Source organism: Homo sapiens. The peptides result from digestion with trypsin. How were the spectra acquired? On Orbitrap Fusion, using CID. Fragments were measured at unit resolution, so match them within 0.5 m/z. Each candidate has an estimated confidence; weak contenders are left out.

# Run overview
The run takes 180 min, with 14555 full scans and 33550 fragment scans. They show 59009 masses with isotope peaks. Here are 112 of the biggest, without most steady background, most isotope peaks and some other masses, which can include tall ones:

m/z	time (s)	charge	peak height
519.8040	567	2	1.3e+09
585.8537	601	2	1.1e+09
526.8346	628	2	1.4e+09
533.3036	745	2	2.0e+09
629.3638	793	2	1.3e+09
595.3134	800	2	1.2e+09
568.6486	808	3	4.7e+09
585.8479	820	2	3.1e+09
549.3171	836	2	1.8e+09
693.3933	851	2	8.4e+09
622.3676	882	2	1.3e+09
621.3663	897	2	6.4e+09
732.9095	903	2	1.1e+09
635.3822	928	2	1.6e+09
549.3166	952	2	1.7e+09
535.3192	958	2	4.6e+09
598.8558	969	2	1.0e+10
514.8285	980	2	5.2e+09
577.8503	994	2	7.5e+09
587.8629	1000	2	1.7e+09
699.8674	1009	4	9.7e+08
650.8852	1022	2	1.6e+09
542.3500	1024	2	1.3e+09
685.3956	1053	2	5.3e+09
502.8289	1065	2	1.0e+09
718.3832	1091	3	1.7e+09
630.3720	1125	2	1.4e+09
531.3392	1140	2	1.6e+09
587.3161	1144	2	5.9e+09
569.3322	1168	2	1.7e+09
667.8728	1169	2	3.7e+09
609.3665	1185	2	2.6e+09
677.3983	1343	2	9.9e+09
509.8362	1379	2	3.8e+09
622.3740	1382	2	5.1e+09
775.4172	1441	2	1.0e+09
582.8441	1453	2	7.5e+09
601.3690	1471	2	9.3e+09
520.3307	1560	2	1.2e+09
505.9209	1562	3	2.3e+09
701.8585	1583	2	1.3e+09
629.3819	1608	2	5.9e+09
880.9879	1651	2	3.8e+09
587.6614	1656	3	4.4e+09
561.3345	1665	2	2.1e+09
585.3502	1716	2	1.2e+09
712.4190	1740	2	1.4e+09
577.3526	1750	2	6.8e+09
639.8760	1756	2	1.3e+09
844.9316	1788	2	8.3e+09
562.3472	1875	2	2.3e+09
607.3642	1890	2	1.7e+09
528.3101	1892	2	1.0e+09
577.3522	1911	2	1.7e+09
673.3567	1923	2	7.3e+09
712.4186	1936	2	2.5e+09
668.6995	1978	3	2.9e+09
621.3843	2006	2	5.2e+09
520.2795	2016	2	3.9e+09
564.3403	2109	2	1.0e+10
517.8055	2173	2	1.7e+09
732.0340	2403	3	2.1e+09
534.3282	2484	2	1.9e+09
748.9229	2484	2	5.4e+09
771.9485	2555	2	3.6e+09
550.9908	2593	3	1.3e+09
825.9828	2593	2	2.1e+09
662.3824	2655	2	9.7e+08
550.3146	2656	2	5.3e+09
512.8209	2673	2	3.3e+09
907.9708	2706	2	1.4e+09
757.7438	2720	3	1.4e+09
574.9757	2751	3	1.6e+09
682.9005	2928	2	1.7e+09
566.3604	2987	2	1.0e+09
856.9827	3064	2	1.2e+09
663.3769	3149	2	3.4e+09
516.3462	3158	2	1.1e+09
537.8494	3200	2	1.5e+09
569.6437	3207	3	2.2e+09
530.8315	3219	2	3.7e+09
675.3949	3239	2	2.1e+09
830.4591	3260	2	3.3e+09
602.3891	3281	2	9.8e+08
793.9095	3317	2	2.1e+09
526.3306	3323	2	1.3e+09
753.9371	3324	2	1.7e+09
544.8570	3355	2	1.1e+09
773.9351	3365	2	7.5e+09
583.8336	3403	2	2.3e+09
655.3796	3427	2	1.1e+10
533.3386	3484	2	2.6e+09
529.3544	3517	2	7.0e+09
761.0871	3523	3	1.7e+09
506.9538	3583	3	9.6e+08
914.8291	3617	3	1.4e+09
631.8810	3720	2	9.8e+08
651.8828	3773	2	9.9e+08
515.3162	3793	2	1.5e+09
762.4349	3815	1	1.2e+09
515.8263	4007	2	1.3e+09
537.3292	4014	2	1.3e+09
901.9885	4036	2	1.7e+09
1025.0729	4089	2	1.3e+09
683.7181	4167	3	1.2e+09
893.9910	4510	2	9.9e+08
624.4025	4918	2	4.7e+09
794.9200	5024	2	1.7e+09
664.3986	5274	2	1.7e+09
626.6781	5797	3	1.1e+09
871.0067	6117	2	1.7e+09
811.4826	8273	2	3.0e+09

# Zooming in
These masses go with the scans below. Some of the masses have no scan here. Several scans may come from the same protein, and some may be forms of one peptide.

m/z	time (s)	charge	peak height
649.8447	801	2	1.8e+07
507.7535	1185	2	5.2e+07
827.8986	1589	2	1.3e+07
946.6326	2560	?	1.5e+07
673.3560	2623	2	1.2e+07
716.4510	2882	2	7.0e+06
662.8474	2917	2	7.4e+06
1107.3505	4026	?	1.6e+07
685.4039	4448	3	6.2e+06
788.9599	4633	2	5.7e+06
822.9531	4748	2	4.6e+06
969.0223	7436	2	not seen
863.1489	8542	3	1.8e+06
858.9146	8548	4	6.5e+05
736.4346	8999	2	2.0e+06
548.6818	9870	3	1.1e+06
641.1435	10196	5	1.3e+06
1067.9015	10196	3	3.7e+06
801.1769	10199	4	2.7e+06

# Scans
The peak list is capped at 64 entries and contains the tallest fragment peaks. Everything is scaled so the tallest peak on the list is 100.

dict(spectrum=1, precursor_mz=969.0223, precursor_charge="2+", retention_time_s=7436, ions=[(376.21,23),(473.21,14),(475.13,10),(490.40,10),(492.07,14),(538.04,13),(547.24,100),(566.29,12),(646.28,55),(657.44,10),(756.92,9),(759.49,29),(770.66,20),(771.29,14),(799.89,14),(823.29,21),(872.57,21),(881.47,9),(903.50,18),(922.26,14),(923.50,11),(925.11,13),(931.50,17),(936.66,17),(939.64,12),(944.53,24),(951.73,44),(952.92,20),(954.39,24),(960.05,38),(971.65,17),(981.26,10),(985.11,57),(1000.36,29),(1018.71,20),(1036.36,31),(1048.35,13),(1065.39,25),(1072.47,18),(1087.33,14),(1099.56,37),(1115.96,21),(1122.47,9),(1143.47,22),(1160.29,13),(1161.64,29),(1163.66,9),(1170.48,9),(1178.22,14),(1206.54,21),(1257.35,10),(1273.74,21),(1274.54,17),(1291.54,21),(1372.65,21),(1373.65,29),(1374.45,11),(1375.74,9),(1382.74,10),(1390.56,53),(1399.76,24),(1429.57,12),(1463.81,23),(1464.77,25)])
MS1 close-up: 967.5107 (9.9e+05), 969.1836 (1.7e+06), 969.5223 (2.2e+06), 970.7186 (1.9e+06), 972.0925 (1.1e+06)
Peptide matches:
#1 TYSWDNAQVILVGNK[+229.1629]: 50%
#2 TYSWDNAQVLLVGNK[+229.1629]: 50%
Protein: Ras-related protein Rab-3A (RAB3A, P20336) (or a close relative)
Ions assigned (top candidate): y1 376.21; y2-NH3 473.21; b4 538.04; y3 547.24; y4 646.28; y5 759.49; y6 872.57; prec-H2O++ 960.05; y7 971.65; b9-NH3 1048.35; b9 1065.39; y8 1099.56; b11 1291.54; b12-H2O 1372.65; b12-NH3 1373.65; y11-NH3 1382.74; b12 1390.56; y11 1399.76; b13-H2O 1429.57

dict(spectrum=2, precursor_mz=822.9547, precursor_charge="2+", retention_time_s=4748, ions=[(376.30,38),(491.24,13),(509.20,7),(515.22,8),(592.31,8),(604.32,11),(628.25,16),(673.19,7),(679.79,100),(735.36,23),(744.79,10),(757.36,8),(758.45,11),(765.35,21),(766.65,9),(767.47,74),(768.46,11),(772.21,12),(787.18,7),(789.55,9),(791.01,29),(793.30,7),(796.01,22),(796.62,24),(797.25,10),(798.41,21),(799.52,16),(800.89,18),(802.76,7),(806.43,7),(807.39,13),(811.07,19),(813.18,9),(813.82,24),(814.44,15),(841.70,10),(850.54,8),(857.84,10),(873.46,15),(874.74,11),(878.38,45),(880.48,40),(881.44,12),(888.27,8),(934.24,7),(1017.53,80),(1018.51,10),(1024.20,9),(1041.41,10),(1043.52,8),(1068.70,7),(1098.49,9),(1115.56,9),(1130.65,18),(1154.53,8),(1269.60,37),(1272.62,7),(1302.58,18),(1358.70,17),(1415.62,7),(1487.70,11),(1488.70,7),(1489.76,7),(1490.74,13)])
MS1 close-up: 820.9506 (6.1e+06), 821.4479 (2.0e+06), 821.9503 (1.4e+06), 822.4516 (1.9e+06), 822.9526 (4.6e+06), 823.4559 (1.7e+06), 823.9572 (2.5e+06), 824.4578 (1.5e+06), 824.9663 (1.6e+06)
Peptide matches:
#1 TGQPMIHIYLDK[+229.1629]: 99%
Protein: RNA-binding protein EWS (EWSR1, Q01844)
Ions assigned: y1 376.30; y2 491.24; y6++ 509.20; b5 515.22; y3 604.32; b6 628.25; y9++ 679.79; b7 765.35; y4 767.47; y4 iso1 768.46; prec-H2O++ 813.82; a8 850.54; b8 878.38; y5 880.48; y5 iso1 881.44; y6 1017.53; y6 iso1 1018.51; b9 1041.41; y7 1130.65; b10 1154.53; b11 1269.60; y9 1358.70

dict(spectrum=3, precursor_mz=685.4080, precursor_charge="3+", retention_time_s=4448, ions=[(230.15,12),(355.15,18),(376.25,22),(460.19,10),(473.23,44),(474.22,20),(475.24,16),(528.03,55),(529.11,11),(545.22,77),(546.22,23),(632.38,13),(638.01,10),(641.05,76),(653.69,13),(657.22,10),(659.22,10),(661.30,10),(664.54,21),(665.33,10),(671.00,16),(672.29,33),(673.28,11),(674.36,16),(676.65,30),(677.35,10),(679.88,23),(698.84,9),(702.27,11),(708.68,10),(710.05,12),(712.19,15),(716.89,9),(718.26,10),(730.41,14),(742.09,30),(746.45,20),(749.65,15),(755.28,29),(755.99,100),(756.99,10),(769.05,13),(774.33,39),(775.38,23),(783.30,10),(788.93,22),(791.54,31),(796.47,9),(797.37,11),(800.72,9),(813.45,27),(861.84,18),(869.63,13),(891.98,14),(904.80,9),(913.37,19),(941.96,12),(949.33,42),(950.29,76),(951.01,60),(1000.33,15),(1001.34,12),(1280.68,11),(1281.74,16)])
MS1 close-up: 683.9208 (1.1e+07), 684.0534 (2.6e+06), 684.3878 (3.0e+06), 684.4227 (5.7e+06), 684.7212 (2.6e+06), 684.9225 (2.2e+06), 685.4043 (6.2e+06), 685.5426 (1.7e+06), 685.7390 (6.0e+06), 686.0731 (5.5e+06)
Peptide matches:
#1 [+229.1629]-SLDTQPEQLALRPK[+229.1629]: 98%
Protein: Apoptosis-inducing factor 3 (AIFM3, Q96NN9)
Ions assigned: y1 376.25; y2 473.23; y7++ 528.03; b3 545.22; b3 iso1 546.22; y9++ 641.05; y11++ 755.28; b5 774.33; b5 iso1 775.38; b12++ 791.54; y5-NH3 796.47; y5 813.45; y13++ 869.63; y9 1280.68

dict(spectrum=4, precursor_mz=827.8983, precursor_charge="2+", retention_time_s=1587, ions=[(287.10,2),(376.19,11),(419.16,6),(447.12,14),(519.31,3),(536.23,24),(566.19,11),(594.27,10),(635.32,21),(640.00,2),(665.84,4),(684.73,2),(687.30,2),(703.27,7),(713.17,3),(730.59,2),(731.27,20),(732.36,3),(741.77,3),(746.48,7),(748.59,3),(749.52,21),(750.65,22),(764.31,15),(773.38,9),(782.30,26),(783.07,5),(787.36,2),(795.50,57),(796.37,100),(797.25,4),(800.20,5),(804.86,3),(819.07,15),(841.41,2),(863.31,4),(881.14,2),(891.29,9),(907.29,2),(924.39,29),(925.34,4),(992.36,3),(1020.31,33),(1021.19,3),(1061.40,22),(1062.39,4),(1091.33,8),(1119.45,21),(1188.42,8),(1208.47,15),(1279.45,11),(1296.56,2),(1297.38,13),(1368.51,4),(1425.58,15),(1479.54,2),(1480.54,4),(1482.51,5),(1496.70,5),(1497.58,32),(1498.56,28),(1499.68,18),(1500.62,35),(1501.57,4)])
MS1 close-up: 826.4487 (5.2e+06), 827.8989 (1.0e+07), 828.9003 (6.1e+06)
Peptide matches:
#1 [+229.1629]-GC[+57.0215]FHC[+57.0215]EVC[+57.0215]K[+229.1629]: 99%
Protein: Isoform 2 of Nebulette (NEBL, O76041-2)
Ions assigned: b1 287.10; y1 376.19; a2 419.16; b2 447.12; y2-NH3 519.31; y2 536.23; a3 566.19; b3 594.27; y3 635.32; y8++ 684.73; a4 703.27; b4-H2O 713.17; b4 731.27; b4 iso1 732.36; y4-H2O 746.48; y4 764.31; prec-H2O++ 819.07; a5 863.31; b5 891.29; y5-NH3 907.29; y5 924.39; y5 iso1 925.34; a6 992.36; b6 1020.31; b6 iso1 1021.19; y6 1061.40; y6 iso1 1062.39; a7 1091.33; b7 1119.45; y7 1208.47; b8 1279.45; y8 1368.51

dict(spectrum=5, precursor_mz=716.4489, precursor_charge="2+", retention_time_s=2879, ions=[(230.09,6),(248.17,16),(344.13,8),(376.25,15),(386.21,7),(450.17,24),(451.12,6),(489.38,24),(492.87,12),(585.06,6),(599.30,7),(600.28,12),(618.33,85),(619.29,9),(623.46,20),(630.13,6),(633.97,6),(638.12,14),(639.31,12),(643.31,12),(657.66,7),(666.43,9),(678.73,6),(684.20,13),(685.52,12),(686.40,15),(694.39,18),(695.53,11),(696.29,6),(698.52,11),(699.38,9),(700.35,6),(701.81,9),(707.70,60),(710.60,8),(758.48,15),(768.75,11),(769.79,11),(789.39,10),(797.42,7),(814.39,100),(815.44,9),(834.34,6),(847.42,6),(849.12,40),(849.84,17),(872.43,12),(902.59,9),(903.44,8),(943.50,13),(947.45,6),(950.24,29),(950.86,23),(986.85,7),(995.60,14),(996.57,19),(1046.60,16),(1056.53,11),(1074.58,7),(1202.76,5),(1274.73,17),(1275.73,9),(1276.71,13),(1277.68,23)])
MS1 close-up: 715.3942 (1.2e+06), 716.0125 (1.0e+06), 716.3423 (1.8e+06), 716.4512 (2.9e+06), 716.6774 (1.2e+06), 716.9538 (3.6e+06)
Peptide matches:
#1 [+229.1629]-RVLTDELK[+229.1629]: 99%
Protein: Transforming growth factor-beta-induced protein ig-h3 (TGFBI, Q15582)
Ions assigned: y1 376.25; b1 386.21; y2 489.38; y3-H2O 600.28; y3 618.33; y3 iso1 619.29; prec-H2O++ 707.70; b5-NH3 797.42; b5 814.39; b5 iso1 815.44; y5 834.34; b6 943.50; y6 947.45; y7 1046.60; b7 1056.53

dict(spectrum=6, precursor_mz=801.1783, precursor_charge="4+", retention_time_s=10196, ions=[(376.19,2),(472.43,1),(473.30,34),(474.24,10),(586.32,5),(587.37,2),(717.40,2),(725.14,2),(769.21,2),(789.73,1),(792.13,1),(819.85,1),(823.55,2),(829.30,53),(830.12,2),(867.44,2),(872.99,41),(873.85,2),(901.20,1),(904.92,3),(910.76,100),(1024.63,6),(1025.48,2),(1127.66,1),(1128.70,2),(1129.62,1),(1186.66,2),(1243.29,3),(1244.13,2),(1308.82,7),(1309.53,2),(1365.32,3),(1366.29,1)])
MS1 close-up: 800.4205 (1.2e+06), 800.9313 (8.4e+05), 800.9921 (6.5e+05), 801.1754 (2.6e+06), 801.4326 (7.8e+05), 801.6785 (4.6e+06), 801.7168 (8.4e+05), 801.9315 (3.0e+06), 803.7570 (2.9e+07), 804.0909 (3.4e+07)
Peptide matches:
#1 [+229.1629]-IC[+57.0215]EDSSELLDSDALNRPLNIMIPK[+229.1629]: 90%
Protein: Transportin-2 (TNPO2, O14787)
Ions assigned: y1 376.19; y2 473.30; y2 iso1 474.24; y3 586.32; y3 iso1 587.37; y4 717.40; b16++ 1024.63; b19++ 1186.66; b20++ 1243.29; b21++ 1308.82; b22++ 1365.32

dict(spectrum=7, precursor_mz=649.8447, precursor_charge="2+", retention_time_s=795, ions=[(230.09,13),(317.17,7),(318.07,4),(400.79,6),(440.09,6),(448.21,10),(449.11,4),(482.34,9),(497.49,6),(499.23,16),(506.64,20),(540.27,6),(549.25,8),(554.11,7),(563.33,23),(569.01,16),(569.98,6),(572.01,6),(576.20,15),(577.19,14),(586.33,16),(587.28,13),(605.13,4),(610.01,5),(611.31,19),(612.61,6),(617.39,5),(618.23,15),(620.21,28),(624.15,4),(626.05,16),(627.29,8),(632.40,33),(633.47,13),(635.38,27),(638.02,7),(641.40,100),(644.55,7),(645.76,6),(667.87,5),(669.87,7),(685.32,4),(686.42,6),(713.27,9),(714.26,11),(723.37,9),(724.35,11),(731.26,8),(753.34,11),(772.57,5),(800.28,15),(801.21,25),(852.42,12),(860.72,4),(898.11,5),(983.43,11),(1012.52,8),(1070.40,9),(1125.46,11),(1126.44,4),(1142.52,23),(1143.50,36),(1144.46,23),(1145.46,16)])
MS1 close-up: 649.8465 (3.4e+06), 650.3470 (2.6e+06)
Peptide matches:
#1 [+229.1629]-SMQHSPNLR: 99%
Protein: Isoform 2 of Nebulette (NEBL, O76041-2) (or a close relative)
Ions assigned: b1 317.17; b2 448.21; y4 499.23; b3 576.20; y5 586.33; a4 685.32; b4 713.27; y6 723.37; b5 800.28; a7 983.43

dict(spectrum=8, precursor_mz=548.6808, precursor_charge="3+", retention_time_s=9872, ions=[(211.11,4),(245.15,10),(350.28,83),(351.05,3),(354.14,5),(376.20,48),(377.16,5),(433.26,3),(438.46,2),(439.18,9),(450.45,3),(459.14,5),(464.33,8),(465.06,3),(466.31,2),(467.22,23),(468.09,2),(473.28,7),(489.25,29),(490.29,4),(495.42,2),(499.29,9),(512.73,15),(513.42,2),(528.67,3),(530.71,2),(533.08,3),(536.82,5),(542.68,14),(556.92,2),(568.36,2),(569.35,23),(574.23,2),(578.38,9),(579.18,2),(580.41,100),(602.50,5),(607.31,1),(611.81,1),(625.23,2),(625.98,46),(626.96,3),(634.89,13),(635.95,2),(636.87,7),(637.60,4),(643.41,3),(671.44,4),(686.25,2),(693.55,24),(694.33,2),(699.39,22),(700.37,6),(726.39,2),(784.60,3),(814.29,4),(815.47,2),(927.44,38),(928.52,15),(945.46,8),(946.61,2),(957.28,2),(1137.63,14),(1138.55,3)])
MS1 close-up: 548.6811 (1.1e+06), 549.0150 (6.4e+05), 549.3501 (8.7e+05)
Peptide matches:
#1 EELLPHLLPLLK[+229.1629]: 99%
Protein: Transportin-2 (TNPO2, O14787)
Ions assigned: y2++ 245.15; y4++ 350.28; b3-H2O 354.14; y1 376.20; y1 iso1 377.16; b8-H2O++ 464.33; b4-H2O 467.22; b4-H2O iso1 468.09; b8++ 473.28; y2 489.25; y2 iso1 490.29; b9-H2O++ 512.73; prec-H2O+++ 542.68; b10-H2O++ 569.35; b10++ 578.38; y8++ 580.41; y3 602.50; b11-H2O++ 625.98; b11++ 634.89; y9++ 636.87; y10++ 693.55; y4 699.39; y4 iso1 700.37; b7-H2O 814.29; b7-H2O iso1 815.47; b8-H2O 927.44; b8-H2O iso1 928.52; b8 945.46; b8 iso1 946.61; b10-H2O 1137.63; b10-H2O iso1 1138.55

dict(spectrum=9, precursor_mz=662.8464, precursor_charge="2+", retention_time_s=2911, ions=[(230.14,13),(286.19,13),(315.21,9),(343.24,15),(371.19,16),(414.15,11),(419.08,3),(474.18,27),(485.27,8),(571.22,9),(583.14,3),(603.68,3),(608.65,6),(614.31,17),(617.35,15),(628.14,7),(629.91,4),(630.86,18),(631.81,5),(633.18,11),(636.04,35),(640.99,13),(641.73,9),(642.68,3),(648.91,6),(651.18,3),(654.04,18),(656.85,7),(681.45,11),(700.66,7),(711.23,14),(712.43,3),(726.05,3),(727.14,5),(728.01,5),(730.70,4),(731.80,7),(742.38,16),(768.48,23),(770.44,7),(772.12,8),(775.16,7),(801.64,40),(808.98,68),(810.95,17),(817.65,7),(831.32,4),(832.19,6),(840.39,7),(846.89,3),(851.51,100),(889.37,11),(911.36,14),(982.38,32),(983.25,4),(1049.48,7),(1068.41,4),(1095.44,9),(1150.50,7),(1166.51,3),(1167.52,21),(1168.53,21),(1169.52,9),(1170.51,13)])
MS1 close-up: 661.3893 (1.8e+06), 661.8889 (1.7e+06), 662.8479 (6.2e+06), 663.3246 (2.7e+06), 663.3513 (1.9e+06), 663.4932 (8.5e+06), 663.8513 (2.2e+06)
Peptide matches:
#1 [+229.1629]-LAAEQFC[+57.0215]TR: 99%
Protein: Dedicator of cytokinesis protein 6 (DOCK6, Q96HP0)
Ions assigned: a1 315.21; b1 343.24; b2 414.15; y3-NH3 419.08; b3 485.27; y4 583.14; b4 614.31; prec-H2O++ 654.04; y5 711.23; b5 742.38; y6 840.39; b6 889.37; y7 911.36; y8 982.38; y8 iso1 983.25; b7 1049.48; b8 1150.50

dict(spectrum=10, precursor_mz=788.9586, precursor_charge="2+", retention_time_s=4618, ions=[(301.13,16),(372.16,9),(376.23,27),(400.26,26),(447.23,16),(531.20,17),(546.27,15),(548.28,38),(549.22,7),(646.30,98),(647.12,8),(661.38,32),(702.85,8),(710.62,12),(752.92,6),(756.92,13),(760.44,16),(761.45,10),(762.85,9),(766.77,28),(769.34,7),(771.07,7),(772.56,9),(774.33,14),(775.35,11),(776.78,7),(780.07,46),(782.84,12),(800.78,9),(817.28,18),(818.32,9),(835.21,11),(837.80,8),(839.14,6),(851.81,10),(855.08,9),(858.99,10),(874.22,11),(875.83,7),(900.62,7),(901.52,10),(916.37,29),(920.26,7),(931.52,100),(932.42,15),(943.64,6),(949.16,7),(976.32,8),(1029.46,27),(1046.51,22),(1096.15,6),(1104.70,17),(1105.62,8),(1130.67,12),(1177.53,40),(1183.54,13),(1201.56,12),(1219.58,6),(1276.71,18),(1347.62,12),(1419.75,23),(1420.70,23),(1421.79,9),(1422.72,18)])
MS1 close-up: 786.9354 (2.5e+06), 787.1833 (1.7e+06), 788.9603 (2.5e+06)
Peptide matches:
#1 [+229.1629]-AVMDGNVITAK[+229.1629]: 99%
Protein: Ketimine reductase mu-crystallin (CRYM, Q14894)
Ions assigned: b1 301.13; a2 372.16; y1 376.23; b2 400.26; y2 447.23; b3 531.20; y3 548.28; y3 iso1 549.22; b4 646.30; b4 iso1 647.12; y4 661.38; y5 760.44; y5 iso1 761.45; prec-H2O++ 780.07; b6 817.28; b6 iso1 818.32; b7 916.37; y7 931.52; y7 iso1 932.42; b8 1029.46; y8 1046.51; b9 1130.67; y9 1177.53; b10-H2O 1183.54; b10 1201.56; y10 1276.71

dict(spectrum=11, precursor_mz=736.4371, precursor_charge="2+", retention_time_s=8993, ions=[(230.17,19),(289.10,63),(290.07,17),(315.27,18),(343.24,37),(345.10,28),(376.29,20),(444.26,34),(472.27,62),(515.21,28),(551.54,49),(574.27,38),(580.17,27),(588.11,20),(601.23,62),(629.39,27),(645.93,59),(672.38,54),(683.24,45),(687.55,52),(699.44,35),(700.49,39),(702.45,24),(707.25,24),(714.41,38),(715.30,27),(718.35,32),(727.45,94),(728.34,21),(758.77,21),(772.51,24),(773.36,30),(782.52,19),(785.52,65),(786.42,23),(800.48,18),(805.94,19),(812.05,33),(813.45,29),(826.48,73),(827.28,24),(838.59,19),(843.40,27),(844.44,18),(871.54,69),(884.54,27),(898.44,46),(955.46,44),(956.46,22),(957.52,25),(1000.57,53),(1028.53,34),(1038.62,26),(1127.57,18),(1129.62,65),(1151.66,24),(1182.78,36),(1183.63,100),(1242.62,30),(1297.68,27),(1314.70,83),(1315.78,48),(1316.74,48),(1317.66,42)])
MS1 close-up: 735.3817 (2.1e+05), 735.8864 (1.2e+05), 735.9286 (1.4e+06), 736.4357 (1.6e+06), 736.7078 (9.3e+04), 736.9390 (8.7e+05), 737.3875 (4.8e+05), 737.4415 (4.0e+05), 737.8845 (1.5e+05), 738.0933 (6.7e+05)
Peptide matches:
#1 [+229.1629]-LEEAILGTIGAR: 99%
Protein: Dedicator of cytokinesis protein 6 (DOCK6, Q96HP0)
Ions assigned: a1 315.27; b1 343.24; a2 444.26; b2 472.27; y6 574.27; b3 601.23; b4 672.38; y7 687.55; prec-H2O++ 727.45; y8-H2O 782.52; b5 785.52; b5 iso1 786.42; y8 800.48; y9 871.54; b6 898.44; b7 955.46; b7 iso1 956.46; y10 1000.57; b8-H2O 1038.62; y11 1129.62; b9-H2O 1151.66; b11 1297.68

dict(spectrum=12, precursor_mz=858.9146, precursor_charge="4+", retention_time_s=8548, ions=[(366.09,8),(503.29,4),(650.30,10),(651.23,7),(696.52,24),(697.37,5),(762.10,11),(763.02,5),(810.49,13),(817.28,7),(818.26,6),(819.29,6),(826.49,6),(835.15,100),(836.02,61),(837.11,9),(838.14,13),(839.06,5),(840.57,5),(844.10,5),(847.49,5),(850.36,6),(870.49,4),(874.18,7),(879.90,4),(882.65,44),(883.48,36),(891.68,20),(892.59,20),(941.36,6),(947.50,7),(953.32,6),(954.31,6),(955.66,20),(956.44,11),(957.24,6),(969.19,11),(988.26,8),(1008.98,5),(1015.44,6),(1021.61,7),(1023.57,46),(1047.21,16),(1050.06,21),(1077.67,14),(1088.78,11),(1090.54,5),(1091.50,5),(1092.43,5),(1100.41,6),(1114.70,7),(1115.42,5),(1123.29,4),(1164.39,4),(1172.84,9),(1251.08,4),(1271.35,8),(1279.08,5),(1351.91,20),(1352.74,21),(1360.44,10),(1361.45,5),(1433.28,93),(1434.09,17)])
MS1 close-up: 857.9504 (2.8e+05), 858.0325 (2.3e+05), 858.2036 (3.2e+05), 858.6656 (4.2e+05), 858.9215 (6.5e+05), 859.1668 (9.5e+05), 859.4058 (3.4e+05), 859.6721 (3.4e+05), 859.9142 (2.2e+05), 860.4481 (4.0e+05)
Peptide matches: unidentified

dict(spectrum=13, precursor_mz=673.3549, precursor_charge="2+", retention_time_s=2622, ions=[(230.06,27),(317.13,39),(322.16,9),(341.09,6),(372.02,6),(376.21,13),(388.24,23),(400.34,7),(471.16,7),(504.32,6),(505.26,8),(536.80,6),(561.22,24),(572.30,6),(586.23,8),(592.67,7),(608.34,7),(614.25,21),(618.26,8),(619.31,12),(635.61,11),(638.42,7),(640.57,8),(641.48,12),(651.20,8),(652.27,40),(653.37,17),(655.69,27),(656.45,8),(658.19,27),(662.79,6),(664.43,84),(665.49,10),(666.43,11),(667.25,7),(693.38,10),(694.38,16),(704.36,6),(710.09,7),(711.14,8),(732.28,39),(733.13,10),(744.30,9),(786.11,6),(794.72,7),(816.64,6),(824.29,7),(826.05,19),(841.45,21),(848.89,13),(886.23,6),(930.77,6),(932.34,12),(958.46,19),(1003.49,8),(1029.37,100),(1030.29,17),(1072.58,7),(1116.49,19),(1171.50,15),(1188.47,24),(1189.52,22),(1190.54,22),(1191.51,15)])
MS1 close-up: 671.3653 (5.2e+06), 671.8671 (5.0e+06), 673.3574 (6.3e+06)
Peptide matches:
#1 [+229.1629]-SPFGNPENVR: 99%
Protein: Dedicator of cytokinesis protein 6 (DOCK6, Q96HP0)
Ions assigned: b1 317.13; y3 388.24; b3 561.22; y5 614.25; b4 618.26; prec-H2O++ 664.43; a5 704.36; b5 732.28; b5 iso1 733.13; y8 932.34; b7 958.46; y9 1029.37; y9 iso1 1030.29; b8 1072.58; b9 1171.50

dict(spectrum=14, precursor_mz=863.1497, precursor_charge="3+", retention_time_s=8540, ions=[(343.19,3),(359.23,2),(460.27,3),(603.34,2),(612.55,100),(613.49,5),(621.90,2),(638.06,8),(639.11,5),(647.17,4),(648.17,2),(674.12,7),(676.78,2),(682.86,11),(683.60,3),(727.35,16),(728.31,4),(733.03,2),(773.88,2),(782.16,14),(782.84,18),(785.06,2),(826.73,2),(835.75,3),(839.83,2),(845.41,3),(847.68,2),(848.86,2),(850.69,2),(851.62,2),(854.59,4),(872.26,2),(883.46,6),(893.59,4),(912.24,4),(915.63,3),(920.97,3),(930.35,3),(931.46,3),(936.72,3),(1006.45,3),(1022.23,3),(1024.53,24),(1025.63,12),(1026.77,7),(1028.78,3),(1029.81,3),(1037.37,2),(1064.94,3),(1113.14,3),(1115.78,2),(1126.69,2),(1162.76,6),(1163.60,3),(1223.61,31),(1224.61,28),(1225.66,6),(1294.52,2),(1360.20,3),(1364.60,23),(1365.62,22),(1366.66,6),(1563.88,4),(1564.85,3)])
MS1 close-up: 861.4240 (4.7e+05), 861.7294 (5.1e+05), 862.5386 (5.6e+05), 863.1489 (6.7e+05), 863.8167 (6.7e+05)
Peptide matches:
#1 [+229.1629]-LPGTEPSLPDGAPPVTVQAATLAR: 90%
Protein: Dedicator of cytokinesis protein 6 (DOCK6, Q96HP0)
Ions assigned: b1 343.19; y3 359.23; y4 460.27; y12++ 612.55; b12++ 682.86; b5 727.35; b5 iso1 728.31; y16++ 782.84; a7 883.46; y9 930.35; y19++ 931.46; b8-H2O 1006.45; b8 1024.53; b8 iso1 1025.63; y11 1126.69; b22-H2O++ 1162.76; y12 1223.61; y12 iso1 1224.61; b12 1364.60; b12 iso1 1365.62; y16 1563.88; y16 iso1 1564.85

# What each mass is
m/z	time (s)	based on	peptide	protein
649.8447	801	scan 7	[+229.1629]-SMQHSPNLR	NEBL (or a close relative)
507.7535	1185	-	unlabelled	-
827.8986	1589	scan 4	[+229.1629]-GC[+57.0215]FHC[+57.0215]EVC[+57.0215]K[+229.1629]	NEBL
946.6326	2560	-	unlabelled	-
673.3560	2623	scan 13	[+229.1629]-SPFGNPENVR	DOCK6
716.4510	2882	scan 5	[+229.1629]-RVLTDELK[+229.1629]	TGFBI
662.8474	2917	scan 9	[+229.1629]-LAAEQFC[+57.0215]TR	DOCK6
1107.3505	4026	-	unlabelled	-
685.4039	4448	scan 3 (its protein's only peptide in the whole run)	[+229.1629]-SLDTQPEQLALRPK[+229.1629]	AIFM3 (rests on one peptide)
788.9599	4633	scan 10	[+229.1629]-AVMDGNVITAK[+229.1629]	CRYM
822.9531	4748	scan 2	TGQPMIHIYLDK[+229.1629]	EWSR1
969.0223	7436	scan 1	TYSWDNAQVILVGNK[+229.1629] (I or L uncertain)	RAB3A (or a close relative)
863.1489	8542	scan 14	[+229.1629]-LPGTEPSLPDGAPPVTVQAATLAR	DOCK6
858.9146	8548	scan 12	unlabelled	-
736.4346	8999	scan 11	[+229.1629]-LEEAILGTIGAR	DOCK6
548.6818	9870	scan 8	EELLPHLLPLLK[+229.1629]	TNPO2
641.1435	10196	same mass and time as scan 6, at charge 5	[+229.1629]-IC[+57.0215]EDSSELLDSDALNRPLNIMIPK[+229.1629]	TNPO2
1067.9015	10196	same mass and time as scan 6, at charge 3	[+229.1629]-IC[+57.0215]EDSSELLDSDALNRPLNIMIPK[+229.1629]	TNPO2
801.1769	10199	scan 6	[+229.1629]-IC[+57.0215]EDSSELLDSDALNRPLNIMIPK[+229.1629]	TNPO2

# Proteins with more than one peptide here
- Scans 4 and 7: 2 peptides of Isoform 2 of Nebulette (NEBL, O76041-2). These scans cover residues 28-36 and 205-213 of its 270 residues. 1 of the peptides could also come from a close relative.
- Scans 6 and 8: 2 peptides of Transportin-2 (TNPO2, O14787). These scans cover residues 153-176 and 389-400 of its 897 residues.
- Scans 9, 11, 13 and 14: 4 peptides of Dedicator of cytokinesis protein 6 (DOCK6, Q96HP0). These scans cover residues 378-386, 842-865, 1321-1332 and 1343-1352 of its 2047 residues.